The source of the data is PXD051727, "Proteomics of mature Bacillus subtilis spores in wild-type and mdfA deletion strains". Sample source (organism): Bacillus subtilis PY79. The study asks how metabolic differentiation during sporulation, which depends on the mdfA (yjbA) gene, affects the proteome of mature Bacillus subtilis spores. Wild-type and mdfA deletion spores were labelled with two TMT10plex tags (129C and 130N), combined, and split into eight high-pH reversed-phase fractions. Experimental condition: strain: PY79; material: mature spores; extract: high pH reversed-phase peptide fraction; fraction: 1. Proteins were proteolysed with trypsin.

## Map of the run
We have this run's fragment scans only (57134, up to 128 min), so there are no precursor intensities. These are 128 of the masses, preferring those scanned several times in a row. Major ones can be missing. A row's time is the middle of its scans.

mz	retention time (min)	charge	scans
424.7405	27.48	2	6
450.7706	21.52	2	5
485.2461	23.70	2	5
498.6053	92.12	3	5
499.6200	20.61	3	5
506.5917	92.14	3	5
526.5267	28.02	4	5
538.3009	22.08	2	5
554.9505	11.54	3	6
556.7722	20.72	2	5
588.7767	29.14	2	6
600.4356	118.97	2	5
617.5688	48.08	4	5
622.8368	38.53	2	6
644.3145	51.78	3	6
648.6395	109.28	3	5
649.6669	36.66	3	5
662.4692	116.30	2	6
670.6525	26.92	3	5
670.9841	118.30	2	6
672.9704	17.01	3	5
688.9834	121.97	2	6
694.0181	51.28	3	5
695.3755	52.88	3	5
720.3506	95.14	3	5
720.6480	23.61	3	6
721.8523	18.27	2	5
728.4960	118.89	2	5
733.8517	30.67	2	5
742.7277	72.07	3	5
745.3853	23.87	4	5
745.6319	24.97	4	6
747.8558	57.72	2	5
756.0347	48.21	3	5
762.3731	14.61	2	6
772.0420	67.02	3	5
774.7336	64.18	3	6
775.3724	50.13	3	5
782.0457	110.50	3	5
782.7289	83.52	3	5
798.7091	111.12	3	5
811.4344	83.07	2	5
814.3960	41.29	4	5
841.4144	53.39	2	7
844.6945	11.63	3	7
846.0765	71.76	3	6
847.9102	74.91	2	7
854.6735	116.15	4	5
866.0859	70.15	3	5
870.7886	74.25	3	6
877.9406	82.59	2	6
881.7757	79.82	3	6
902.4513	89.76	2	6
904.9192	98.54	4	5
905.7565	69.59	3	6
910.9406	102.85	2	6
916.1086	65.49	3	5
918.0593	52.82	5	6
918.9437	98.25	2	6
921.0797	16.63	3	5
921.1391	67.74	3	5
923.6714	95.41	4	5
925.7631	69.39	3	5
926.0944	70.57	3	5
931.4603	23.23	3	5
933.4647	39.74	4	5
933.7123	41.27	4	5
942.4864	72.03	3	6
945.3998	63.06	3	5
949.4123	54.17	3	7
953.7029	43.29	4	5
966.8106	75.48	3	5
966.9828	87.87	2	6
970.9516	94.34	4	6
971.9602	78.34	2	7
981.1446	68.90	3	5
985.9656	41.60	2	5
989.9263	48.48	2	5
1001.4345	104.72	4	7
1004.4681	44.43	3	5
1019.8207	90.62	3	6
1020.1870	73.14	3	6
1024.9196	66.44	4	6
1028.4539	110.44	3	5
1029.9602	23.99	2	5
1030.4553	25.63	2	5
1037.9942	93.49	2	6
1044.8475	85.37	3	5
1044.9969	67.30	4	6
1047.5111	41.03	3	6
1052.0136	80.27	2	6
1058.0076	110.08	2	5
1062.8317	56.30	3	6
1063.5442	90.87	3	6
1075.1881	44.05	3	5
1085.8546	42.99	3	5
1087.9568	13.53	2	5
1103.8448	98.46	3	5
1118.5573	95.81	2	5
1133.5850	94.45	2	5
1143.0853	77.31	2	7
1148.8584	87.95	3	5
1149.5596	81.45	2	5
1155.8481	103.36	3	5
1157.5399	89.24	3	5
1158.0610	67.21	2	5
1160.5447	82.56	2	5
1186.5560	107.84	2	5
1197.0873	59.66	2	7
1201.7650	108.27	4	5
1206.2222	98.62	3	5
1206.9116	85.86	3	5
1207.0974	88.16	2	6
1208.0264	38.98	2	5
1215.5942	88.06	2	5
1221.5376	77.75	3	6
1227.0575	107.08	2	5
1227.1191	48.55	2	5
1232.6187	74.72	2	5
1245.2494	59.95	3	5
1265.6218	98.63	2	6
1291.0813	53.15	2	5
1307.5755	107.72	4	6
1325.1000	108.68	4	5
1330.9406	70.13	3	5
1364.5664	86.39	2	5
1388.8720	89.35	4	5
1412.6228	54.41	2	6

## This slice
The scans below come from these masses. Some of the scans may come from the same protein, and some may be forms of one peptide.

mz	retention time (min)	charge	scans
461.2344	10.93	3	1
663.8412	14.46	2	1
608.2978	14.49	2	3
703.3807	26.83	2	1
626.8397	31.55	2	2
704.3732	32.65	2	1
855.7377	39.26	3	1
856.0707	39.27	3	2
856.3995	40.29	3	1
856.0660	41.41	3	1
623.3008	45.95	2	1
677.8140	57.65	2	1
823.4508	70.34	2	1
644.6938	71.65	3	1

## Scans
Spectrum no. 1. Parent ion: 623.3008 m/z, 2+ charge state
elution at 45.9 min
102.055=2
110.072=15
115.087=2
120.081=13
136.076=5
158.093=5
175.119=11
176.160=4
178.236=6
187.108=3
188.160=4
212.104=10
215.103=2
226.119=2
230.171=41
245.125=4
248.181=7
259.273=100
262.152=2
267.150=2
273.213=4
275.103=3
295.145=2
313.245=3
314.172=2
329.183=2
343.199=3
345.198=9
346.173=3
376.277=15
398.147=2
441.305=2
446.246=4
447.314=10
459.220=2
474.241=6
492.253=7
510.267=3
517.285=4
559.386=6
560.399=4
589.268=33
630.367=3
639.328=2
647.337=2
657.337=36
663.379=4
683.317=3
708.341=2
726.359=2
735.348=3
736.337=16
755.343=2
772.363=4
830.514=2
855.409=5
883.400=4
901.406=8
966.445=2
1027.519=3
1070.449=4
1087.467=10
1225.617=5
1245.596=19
Likeliest peptide: [+229.1629]-DEN[+0.9840]FFTSR
Est. probability: 0.99
Protein: Putative ABC transporter substrate-binding lipoprotein YhfQ (yhfQ, C0SP94)
Fragment matches: 230.171 whole tag, 657.337 y5, 589.268 b3, 1245.596 parent, 736.337 b4, 120.081 immonium F, 175.119 y1, 345.198 b1, 901.406 y7, 492.253 y4-H2O, 474.241 b2, 158.093 y1-NH3, 855.409 a5, 446.246 a2, 883.400 b5, 772.363 y6, 245.125 y2-NH3, 346.173 y3-NH3, 510.267 y4, 639.328 y5-H2O, 708.341 a4, 262.152 y2, 102.055 immonium E, 966.445 b6-H2O, 755.343 y6-NH3

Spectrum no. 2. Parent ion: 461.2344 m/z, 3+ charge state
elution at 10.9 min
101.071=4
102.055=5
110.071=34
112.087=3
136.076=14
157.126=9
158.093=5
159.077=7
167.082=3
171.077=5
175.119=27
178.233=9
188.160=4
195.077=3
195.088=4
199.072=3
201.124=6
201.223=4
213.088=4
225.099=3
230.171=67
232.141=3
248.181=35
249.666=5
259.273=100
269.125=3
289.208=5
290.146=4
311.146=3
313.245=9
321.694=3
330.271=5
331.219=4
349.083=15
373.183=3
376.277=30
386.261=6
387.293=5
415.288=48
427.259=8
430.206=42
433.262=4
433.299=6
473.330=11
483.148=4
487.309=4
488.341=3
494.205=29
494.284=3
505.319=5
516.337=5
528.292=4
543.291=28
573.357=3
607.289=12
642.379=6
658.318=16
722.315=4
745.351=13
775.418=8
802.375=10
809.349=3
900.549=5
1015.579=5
Likeliest peptide: GK[+229.1629]TGSDLGM[+15.9949]DR
Est. probability: 0.99
Protein: Uridylate kinase (pyrH, O31749)
Fragment matches: 230.171 whole tag, 415.288 b2, 430.206 y4-CH4SO, 494.205 y4, 543.291 y5-CH4SO, 175.119 y1, 658.318 y6-CH4SO, 745.351 y7-CH4SO, 607.289 y5, 802.375 y8-CH4SO, 775.418 b6, 642.379 b5-H2O, 387.293 a2, 249.666 b3-H2O^2+, 516.337 b3, 158.093 y1-NH3, 290.146 y2, 722.315 y6, 488.341 a3, 112.087 immonium R-NH3, 809.349 y7, 373.183 y3-CH4SO, 573.357 b4, 321.694 b5-H2O^2+

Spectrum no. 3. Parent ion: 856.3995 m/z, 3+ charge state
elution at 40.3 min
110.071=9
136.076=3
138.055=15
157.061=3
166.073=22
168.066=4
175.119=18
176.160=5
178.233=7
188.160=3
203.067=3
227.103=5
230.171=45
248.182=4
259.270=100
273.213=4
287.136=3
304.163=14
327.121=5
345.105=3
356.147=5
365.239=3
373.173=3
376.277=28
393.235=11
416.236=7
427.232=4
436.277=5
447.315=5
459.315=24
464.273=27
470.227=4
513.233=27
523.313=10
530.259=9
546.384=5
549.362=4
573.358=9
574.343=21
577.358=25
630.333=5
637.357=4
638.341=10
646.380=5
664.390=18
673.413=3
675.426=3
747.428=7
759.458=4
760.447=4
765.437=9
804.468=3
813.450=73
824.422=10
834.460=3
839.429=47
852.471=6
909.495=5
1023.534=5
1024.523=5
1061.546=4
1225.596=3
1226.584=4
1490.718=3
Likeliest peptide: [+229.1629]-YAISTSGNSDSSN[+0.9840]GGDSVN[+0.9840]M[+15.9949]K[+229.1629]
Est. probability: 0.65
Alternatives: [+229.1629]-YAISTSGN[+0.9840]SDSSN[+0.9840]GGDSVNM[+15.9949]K[+229.1629] [0.20]; [+229.1629]-YAISTSGN[+0.9840]SDSSNGGDSVN[+0.9840]M[+15.9949]K[+229.1629] [0.05]
Same sequence; the site is what is uncertain.
Protein: Putative ABC transporter substrate-binding lipoprotein YhfQ (yhfQ, C0SP94)
Fragment matches (first sequence): 230.171 whole tag, 376.277 y1, 464.273 b2, 577.358 b3, 459.315 y2-CH4SO, 574.343 y3-CH4SO, 664.390 b4, 393.235 b1, 638.341 y3, 523.313 y2, 765.437 b5, 747.428 b5-H2O, 852.471 b6, 909.495 b7, 1023.534 b8, 436.277 a2, 646.380 b4-H2O, 549.362 a3, 760.447 y5-CH4SO, 834.460 b6-H2O, 365.239 a1, 136.076 immonium Y, 1225.596 b10, 673.413 y4-CH4SO, 345.105 internal-N[+0.9840]GGD

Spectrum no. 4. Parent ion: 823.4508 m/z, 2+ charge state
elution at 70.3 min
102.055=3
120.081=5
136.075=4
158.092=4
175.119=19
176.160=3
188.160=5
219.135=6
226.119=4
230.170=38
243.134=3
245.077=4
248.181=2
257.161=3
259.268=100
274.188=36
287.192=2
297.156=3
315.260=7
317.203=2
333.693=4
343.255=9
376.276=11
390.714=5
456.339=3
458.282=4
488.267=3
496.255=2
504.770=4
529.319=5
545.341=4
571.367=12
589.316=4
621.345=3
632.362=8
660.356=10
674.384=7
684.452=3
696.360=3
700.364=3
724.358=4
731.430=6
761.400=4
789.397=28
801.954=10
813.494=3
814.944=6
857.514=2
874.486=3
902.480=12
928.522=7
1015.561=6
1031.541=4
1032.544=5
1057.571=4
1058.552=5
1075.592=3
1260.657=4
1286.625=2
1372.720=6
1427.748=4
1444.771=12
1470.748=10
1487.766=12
Likeliest peptide: [+229.1629]-GSNTAEILLEDVR
Est. probability: 0.99
Protein: Probable acyl-CoA dehydrogenase YngJ (yngJ, O34421)
Fragment matches: 230.170 whole tag, 274.188 y2, 789.397 b6, 175.119 y1, 902.480 b7, 660.356 b5, 632.362 a5, 814.944 parent-NH3^2+, 1372.720 b11, 1015.561 b8, 589.316 b4, 158.092 y1-NH3, 761.400 a6, 488.267 b3, 257.161 y2-NH3, 874.486 a7, 102.055 immonium E, 857.514 y7, 287.192 b1

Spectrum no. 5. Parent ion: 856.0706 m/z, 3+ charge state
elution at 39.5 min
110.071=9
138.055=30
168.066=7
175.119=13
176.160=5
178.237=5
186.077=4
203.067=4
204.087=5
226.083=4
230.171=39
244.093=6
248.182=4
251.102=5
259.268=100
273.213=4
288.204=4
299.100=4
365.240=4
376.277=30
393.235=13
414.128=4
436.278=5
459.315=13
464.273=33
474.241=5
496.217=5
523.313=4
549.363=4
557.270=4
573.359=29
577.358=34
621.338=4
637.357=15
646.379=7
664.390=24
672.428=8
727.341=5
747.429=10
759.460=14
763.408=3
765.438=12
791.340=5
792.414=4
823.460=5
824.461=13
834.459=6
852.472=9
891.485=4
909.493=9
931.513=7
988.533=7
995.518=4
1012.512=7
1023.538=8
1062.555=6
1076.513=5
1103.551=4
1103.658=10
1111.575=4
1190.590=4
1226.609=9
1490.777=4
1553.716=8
Likeliest peptide: [+229.1629]-YAISTSGNSDSSN[+0.9840]GGDSVNM[+15.9949]K[+229.1629]
Est. probability: 0.85
Alternatives: anything else [0.15]
Protein: Putative ABC transporter substrate-binding lipoprotein YhfQ (yhfQ, C0SP94)
Fragment matches: 230.171 whole tag, 577.358 b3, 464.273 b2, 376.277 y1, 573.359 y3-CH4SO, 664.390 b4, 637.357 y3, 759.460 y5-CH4SO, 459.315 y2-CH4SO, 393.235 b1, 765.438 b5, 747.429 b5-H2O, 909.493 b7, 852.472 b6, 672.428 y4-CH4SO, 1023.538 b8, 988.533 y8-CH4SO, 646.379 b4-H2O, 931.513 y7-CH4SO, 834.459 b6-H2O, 823.460 y5, 436.278 a2, 365.240 a1, 891.485 b7-H2O, 523.313 y2, 1190.590 y10-CH4SO, 549.363 a3

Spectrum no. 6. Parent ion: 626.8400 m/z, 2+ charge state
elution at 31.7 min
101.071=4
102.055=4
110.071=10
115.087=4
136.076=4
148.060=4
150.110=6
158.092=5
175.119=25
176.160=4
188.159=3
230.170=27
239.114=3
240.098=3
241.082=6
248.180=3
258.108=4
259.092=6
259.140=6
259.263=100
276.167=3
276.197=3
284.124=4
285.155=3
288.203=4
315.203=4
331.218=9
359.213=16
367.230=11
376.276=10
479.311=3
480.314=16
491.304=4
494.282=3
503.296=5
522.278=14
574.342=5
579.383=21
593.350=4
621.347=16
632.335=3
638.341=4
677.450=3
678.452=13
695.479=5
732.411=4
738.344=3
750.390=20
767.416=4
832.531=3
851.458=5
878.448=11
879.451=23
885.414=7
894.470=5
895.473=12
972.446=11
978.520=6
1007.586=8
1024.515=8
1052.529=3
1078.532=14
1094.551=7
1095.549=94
Likeliest peptide: [+229.1629]-EYVEQVTR
Est. probability: 0.99
Protein: Probable hydrolase YhcX (yhcX, P54608)
Fragment matches: 230.170 whole tag, 175.119 y1, 750.390 b4, 621.347 b3, 359.213 b1, 522.278 b2, 878.448 b5, 331.218 a1, 259.140 y2-NH3, 158.092 y1-NH3, 503.296 y4, 894.470 y7, 136.076 immonium Y, 102.055 immonium E, 593.350 a3, 101.071 immonium Q, 632.335 y5, 494.282 a2, 276.167 y2

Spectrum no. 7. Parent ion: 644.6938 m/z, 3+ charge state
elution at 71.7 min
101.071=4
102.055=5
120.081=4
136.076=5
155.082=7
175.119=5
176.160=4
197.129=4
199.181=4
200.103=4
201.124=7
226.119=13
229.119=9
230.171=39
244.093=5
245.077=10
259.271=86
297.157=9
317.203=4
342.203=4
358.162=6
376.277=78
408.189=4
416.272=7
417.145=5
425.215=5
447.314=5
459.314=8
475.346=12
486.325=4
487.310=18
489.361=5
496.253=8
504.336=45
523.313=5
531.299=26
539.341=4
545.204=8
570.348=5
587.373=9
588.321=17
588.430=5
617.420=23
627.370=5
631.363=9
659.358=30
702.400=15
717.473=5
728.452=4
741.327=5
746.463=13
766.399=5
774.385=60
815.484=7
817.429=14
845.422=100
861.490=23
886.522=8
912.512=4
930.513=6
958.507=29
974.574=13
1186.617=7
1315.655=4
Likeliest peptide: [+229.1629]-SVDGAN[+0.9840]AILDELQK[+229.1629]
Est. probability: 0.99
Protein: Putative ABC transporter substrate-binding lipoprotein YhfQ (yhfQ, C0SP94)
Fragment matches: 845.422 b7, 376.277 y1, 774.385 b6, 504.336 y2, 230.171 whole tag, 659.358 b5, 958.507 b8, 531.299 b3, 617.420 y3, 861.490 y5, 487.310 y2-NH3, 588.321 b4, 817.429 a7, 974.574 y6, 746.463 y4, 245.077 internal-DE, 229.119 internal-LD, 631.363 a5, 416.272 b2, 1186.617 b10, 201.124 internal-LD-CO, 930.513 a8, 358.162 internal-LDE, 102.055 immonium E, 244.093 internal-DGA, 342.203 internal-ILD, 101.071 immonium Q, 317.203 b1, 486.325 y2-H2O, 728.452 y4-H2O, 1315.655 b11

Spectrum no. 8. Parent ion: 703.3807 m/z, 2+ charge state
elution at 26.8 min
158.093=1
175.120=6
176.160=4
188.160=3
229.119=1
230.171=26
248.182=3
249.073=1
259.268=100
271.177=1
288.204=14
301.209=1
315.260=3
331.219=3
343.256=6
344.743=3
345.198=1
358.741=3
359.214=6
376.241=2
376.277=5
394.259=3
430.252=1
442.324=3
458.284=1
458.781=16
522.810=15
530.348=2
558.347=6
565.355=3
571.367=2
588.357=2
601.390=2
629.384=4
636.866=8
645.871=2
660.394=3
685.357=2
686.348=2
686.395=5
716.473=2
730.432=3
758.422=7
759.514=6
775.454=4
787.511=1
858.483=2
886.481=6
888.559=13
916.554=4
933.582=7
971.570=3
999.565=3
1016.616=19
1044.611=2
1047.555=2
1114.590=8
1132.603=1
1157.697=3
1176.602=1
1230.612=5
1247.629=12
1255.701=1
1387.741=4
Likeliest peptide: [+229.1629]-EK[+229.1629]AEQLDD
Est. probability: 0.90
Protein: Diacylglycerol kinase (dagK, O31502)
Fragment matches: 230.171 whole tag, 1016.616 a5, 458.781 b4^2+, 522.810 b5^2+, 888.559 a4, 636.866 b7^2+, 759.514 a3, 359.214 b1, 916.554 b4, 1157.697 b6, 331.219 a1, 716.473 b2, 1044.611 b5, 1047.555 y7, 787.511 b3, 1255.701 b7-NH3, 249.073 y2

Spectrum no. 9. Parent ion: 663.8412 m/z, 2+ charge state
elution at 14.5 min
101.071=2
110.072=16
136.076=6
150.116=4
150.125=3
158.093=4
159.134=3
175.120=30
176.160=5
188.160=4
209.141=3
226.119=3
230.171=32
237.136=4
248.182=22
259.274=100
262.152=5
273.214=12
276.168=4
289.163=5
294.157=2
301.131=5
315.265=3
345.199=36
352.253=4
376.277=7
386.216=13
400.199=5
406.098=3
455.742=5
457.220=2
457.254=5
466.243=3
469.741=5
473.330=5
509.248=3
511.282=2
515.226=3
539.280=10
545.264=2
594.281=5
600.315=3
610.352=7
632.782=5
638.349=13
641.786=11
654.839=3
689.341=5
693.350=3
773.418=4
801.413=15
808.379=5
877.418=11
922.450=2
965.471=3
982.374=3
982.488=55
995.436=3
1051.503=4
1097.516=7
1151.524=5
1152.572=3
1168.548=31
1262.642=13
Likeliest peptide: [+229.1629]-N[+0.9840]GHVYHVDR
Est. probability: 0.99
Protein: Putative ABC transporter substrate-binding lipoprotein YhfQ (yhfQ, C0SP94)
Fragment matches: 982.488 y8, 345.199 b1, 230.171 whole tag, 175.120 y1, 110.072 immonium H, 801.413 b5, 638.349 b4, 539.280 b3, 610.352 a4, 136.076 immonium Y, 400.199 internal-HVY, 689.341 y5, 469.741 b6^2+, 773.418 a5, 158.093 y1-NH3, 1152.572 b8, 509.248 y4-NH3, 965.471 y8-NH3, 654.839 parent-H2O^2+, 515.226 internal-YHVD, 457.220 internal-GHVY, 294.157 internal-GHV, 511.282 a3

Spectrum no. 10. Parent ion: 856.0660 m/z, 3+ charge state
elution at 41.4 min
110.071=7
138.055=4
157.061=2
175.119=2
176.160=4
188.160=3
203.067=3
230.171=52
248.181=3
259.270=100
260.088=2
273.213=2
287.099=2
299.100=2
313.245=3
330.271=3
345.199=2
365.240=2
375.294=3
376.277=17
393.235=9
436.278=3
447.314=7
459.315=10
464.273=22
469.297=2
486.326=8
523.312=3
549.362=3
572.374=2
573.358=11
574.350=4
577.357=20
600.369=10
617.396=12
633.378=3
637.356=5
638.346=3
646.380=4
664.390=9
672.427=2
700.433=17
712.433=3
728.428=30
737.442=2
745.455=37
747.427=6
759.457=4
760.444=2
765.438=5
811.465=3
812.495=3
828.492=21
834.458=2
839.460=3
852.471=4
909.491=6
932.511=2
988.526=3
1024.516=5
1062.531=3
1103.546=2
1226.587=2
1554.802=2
Same precursor as scan 5, but 2 min later. A modification may sit on another residue here, which would move the fragments between the two sites. Shared peaks include scan 5's b3, b4, b5, b6, b7, y1, y2 and y3.
Likeliest peptide: [+229.1629]-YAISTSGN[+0.9840]SDSSNGGDSVNM[+15.9949]K[+229.1629]
Est. probability: 0.95
Protein: Putative ABC transporter substrate-binding lipoprotein YhfQ (yhfQ, C0SP94)
Fragment matches: 230.171 whole tag, 464.273 b2, 577.357 b3, 376.277 y1, 573.358 y3-CH4SO, 459.315 y2-CH4SO, 664.390 b4, 393.235 b1, 747.427 b5-H2O, 909.491 b7, 1024.516 b8, 765.438 b5, 637.356 y3, 852.471 b6, 759.457 y5-CH4SO, 646.380 b4-H2O, 549.362 a3, 988.526 y8-CH4SO, 436.278 a2, 523.312 y2, 834.458 b6-H2O, 365.240 a1, 260.088 internal-SGN[+0.9840], 1226.587 b10, 672.427 y4-CH4SO, 737.442 a5

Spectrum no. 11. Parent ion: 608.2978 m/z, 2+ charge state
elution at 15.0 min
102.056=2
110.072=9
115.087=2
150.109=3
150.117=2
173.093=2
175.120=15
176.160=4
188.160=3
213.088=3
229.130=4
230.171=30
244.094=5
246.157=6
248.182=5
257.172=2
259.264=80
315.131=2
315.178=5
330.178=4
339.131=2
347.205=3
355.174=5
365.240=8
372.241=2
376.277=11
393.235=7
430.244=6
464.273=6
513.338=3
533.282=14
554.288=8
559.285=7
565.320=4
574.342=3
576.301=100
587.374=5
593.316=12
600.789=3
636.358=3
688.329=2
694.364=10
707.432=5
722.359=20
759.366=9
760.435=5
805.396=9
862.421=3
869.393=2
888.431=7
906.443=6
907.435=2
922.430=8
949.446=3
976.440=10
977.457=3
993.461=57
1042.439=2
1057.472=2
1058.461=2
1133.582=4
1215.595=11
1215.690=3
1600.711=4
Likeliest peptide: [+229.1629]-YAEEM[+15.9949]TAR
Est. probability: 0.99
Protein: Probable hydrolase YhcX (yhcX, P54608)
Fragment matches: 576.301 parent-CH4SO^2+, 230.171 whole tag, 722.359 b4, 175.120 y1, 593.316 b3, 1215.595 parent, 694.364 a4, 759.366 y7-CH4SO, 805.396 b5-CH4SO, 365.240 a1, 559.285 y5-CH4SO, 393.235 b1, 906.443 b6-CH4SO, 246.157 y2, 464.273 b2, 430.244 y4-CH4SO, 565.320 a3, 330.178 y3-NH3, 229.130 y2-NH3, 347.205 y3, 688.329 y6-CH4SO, 869.393 b5, 102.056 immonium E

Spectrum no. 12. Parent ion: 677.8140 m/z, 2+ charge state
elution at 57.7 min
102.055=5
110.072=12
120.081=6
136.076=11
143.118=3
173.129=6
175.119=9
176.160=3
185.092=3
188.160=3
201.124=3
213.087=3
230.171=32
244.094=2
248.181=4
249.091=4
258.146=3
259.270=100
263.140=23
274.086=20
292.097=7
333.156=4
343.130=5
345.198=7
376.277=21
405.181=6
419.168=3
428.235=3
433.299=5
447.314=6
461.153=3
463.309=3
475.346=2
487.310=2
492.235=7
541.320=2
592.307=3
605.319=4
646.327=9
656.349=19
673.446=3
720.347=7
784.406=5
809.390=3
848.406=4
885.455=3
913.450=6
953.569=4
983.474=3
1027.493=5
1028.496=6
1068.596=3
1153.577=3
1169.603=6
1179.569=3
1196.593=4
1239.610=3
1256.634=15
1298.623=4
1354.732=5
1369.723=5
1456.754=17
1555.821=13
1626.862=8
Likeliest peptide: [+229.1629]-DM[+15.9949]LDQENPF with an M+1 precursor
Est. probability: 0.75
Alternatives: anything else [0.25]
Protein: Uncharacterized HTH-type transcriptional regulator YkuM (ykuM, O34827), if the peptide is right
Fragment matches: 230.171 whole tag, 263.140 y2, 656.349 b4-CH4SO, 492.235 b2, 345.198 b1, 720.347 b4, 120.081 immonium F, 913.450 b6-CH4SO, 1028.496 b7-CH4SO isotope, 1027.493 b7-CH4SO, 784.406 b5-CH4SO, 102.055 immonium E, 848.406 b5, 605.319 b3, 428.235 b2-CH4SO, 541.320 b3-CH4SO

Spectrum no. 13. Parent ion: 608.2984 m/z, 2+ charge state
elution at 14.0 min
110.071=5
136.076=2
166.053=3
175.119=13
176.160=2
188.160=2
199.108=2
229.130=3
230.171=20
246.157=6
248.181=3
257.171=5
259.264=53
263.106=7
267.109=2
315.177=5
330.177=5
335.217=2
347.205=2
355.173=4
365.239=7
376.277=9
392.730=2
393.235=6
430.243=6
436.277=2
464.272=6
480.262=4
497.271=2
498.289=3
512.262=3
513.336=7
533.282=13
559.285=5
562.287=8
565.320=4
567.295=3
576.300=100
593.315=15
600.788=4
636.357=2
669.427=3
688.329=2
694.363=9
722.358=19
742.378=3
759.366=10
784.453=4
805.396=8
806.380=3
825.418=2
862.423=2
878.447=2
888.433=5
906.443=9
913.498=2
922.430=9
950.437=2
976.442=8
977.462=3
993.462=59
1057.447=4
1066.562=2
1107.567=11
Same precursor as scan 11. The peaks in common include scan 11's b1, b2, b3, b4, y1, y2 and y3.
Likeliest peptide: [+229.1629]-YAEEM[+15.9949]TAR
Est. probability: 0.99
Protein: Probable hydrolase YhcX (yhcX, P54608)
Fragment matches: 576.300 parent-CH4SO^2+, 230.171 whole tag, 722.358 b4, 593.315 b3, 175.119 y1, 759.366 y7-CH4SO, 694.363 a4, 906.443 b6-CH4SO, 805.396 b5-CH4SO, 365.239 a1, 393.235 b1, 430.243 y4-CH4SO, 246.157 y2, 464.272 b2, 330.177 y3-NH3, 559.285 y5-CH4SO, 565.320 a3, 229.130 y2-NH3, 347.205 y3, 136.076 immonium Y, 688.329 y6-CH4SO, 436.277 a2

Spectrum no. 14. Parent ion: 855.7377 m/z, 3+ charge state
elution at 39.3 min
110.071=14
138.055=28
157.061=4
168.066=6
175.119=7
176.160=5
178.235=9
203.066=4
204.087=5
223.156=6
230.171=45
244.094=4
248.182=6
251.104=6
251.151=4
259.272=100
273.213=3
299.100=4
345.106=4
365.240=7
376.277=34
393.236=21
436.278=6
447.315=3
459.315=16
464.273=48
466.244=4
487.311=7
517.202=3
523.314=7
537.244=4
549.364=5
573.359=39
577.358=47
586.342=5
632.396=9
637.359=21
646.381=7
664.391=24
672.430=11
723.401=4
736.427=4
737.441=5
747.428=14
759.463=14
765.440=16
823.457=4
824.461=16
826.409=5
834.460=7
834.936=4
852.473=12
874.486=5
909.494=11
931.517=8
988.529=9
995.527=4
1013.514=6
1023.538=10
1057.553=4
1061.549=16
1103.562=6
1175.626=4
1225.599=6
Against scan 10, this peptide measures about 0.98 Da lighter. Shared peaks include scan 10's b3, b4, b5, b6, b7, y1, y2 and y3. Shifted by that mass: that scan's b8 to 1023.538, b10 to 1225.599.
Likeliest peptide: [+229.1629]-YAISTSGNSDSSNGGDSVNM[+15.9949]K[+229.1629]
Est. probability: 0.90
Protein: Putative ABC transporter substrate-binding lipoprotein YhfQ (yhfQ, C0SP94)
Fragment matches: 464.273 b2, 577.358 b3, 230.171 whole tag, 573.359 y3-CH4SO, 376.277 y1, 664.391 b4, 637.359 y3, 393.236 b1, 459.315 y2-CH4SO, 765.440 b5, 747.428 b5-H2O, 759.463 y5-CH4SO, 852.473 b6, 909.494 b7, 672.430 y4-CH4SO, 1023.538 b8, 988.529 y8-CH4SO, 931.517 y7-CH4SO, 646.381 b4-H2O, 523.314 y2, 365.240 a1, 834.460 b6-H2O, 1225.599 b10, 436.278 a2, 549.364 a3, 874.486 y6-CH4SO, 737.441 a5, 736.427 y4, 823.457 y5

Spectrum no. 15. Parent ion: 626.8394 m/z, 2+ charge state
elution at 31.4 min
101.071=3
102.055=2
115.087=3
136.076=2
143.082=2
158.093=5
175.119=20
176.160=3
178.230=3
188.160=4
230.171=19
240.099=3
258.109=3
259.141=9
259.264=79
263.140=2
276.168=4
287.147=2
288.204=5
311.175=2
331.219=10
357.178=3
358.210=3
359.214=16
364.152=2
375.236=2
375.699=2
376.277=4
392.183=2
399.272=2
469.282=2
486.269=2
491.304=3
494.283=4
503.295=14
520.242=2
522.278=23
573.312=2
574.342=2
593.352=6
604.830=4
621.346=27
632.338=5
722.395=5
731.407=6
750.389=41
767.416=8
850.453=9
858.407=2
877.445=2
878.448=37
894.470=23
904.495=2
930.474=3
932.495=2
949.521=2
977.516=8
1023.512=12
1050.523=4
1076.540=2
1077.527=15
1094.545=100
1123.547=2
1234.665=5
The same precursor as scan 6 and at about the same time. The peaks in common include that scan's b3, b4, b5, y1, y2, y4, y5 and y7.
Likeliest peptide: [+229.1629]-EYVEQVTR
Est. probability: 0.99
Protein: Probable hydrolase YhcX (yhcX, P54608)
Fragment matches: 750.389 b4, 878.448 b5, 621.346 b3, 894.470 y7, 522.278 b2, 175.119 y1, 230.171 whole tag, 359.214 b1, 503.295 y4, 331.219 a1, 850.453 a5, 259.141 y2-NH3, 977.516 b6, 731.407 y6, 593.352 a3, 722.395 a4, 158.093 y1-NH3, 632.338 y5, 276.168 y2, 494.283 a2, 258.109 internal-EQ, 357.178 internal-VEQ, 240.099 internal-EQ-H2O, 101.071 immonium Q, 358.210 y3-NH3, 375.236 y3, 949.521 a6, 486.269 y4-NH3, 102.055 immonium E, 263.140 internal-YV, 136.076 immonium Y, 520.242 internal-YVEQ, 877.445 y7-NH3, 392.183 internal-YVE

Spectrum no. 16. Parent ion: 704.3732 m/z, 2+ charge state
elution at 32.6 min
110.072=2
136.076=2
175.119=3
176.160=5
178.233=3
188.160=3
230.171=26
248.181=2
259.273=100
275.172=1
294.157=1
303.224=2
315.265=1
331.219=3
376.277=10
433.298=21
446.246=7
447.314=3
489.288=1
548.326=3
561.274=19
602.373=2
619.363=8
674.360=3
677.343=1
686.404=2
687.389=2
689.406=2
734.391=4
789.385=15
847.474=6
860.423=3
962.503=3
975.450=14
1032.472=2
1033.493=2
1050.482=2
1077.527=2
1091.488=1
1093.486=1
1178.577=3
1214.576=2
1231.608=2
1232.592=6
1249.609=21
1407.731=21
Likeliest peptide: [+229.1629]-TDDLDADGK[+229.1629]
Est. probability: 0.99
Protein: Putative ABC transporter substrate-binding lipoprotein YhfQ (yhfQ, C0SP94)
Fragment matches: 230.171 whole tag, 433.298 y2, 561.274 b3, 789.385 b5, 975.450 b7, 376.277 y1, 619.363 y4, 446.246 b2, 847.474 y6, 734.391 y5, 674.360 b4, 548.326 y3, 962.503 y7, 331.219 b1, 860.423 b6, 303.224 a1, 1077.527 y8, 1032.472 b8

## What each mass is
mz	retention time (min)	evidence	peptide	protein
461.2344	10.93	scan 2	GK[+229.1629]TGSDLGM[+15.9949]DR	pyrH
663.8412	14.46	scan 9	[+229.1629]-N[+0.9840]GHVYHVDR	yhfQ
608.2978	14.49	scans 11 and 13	[+229.1629]-YAEEM[+15.9949]TAR	yhcX
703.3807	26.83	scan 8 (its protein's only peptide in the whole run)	[+229.1629]-EK[+229.1629]AEQLDD	dagK (rests on one peptide)
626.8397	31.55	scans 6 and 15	[+229.1629]-EYVEQVTR	yhcX
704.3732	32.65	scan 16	[+229.1629]-TDDLDADGK[+229.1629]	yhfQ
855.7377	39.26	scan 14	[+229.1629]-YAISTSGNSDSSNGGDSVNM[+15.9949]K[+229.1629]	yhfQ
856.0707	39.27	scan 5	[+229.1629]-YAISTSGNSDSSN[+0.9840]GGDSVNM[+15.9949]K[+229.1629]	yhfQ
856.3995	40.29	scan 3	[+229.1629]-YAISTSGNSDSSN[+0.9840]GGDSVN[+0.9840]M[+15.9949]K[+229.1629] (site uncertain)	yhfQ
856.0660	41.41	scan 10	[+229.1629]-YAISTSGN[+0.9840]SDSSNGGDSVNM[+15.9949]K[+229.1629]	yhfQ
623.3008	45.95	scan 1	[+229.1629]-DEN[+0.9840]FFTSR	yhfQ
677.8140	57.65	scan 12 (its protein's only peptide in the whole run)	[+229.1629]-DM[+15.9949]LDQENPF with an M+1 precursor (uncertain)	ykuM, if the peptide is right (rests on one peptide)
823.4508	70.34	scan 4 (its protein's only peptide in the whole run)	[+229.1629]-GSNTAEILLEDVR	yngJ (rests on one peptide)
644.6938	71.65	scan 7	[+229.1629]-SVDGAN[+0.9840]AILDELQK[+229.1629]	yhfQ

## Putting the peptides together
- Scans 1, 3, 5, 7, 9, 10, 14 and 16: 5 peptides of Putative ABC transporter substrate-binding lipoprotein YhfQ (yhfQ, C0SP94). These scans cover residues 205-212, 221-241, 262-270, 287-295 and 303-316 of its 323 residues.
- Scans 6, 11, 13 and 15: 2 peptides of Probable hydrolase YhcX (yhcX, P54608). These scans cover residues 153-168 of its 513 residues.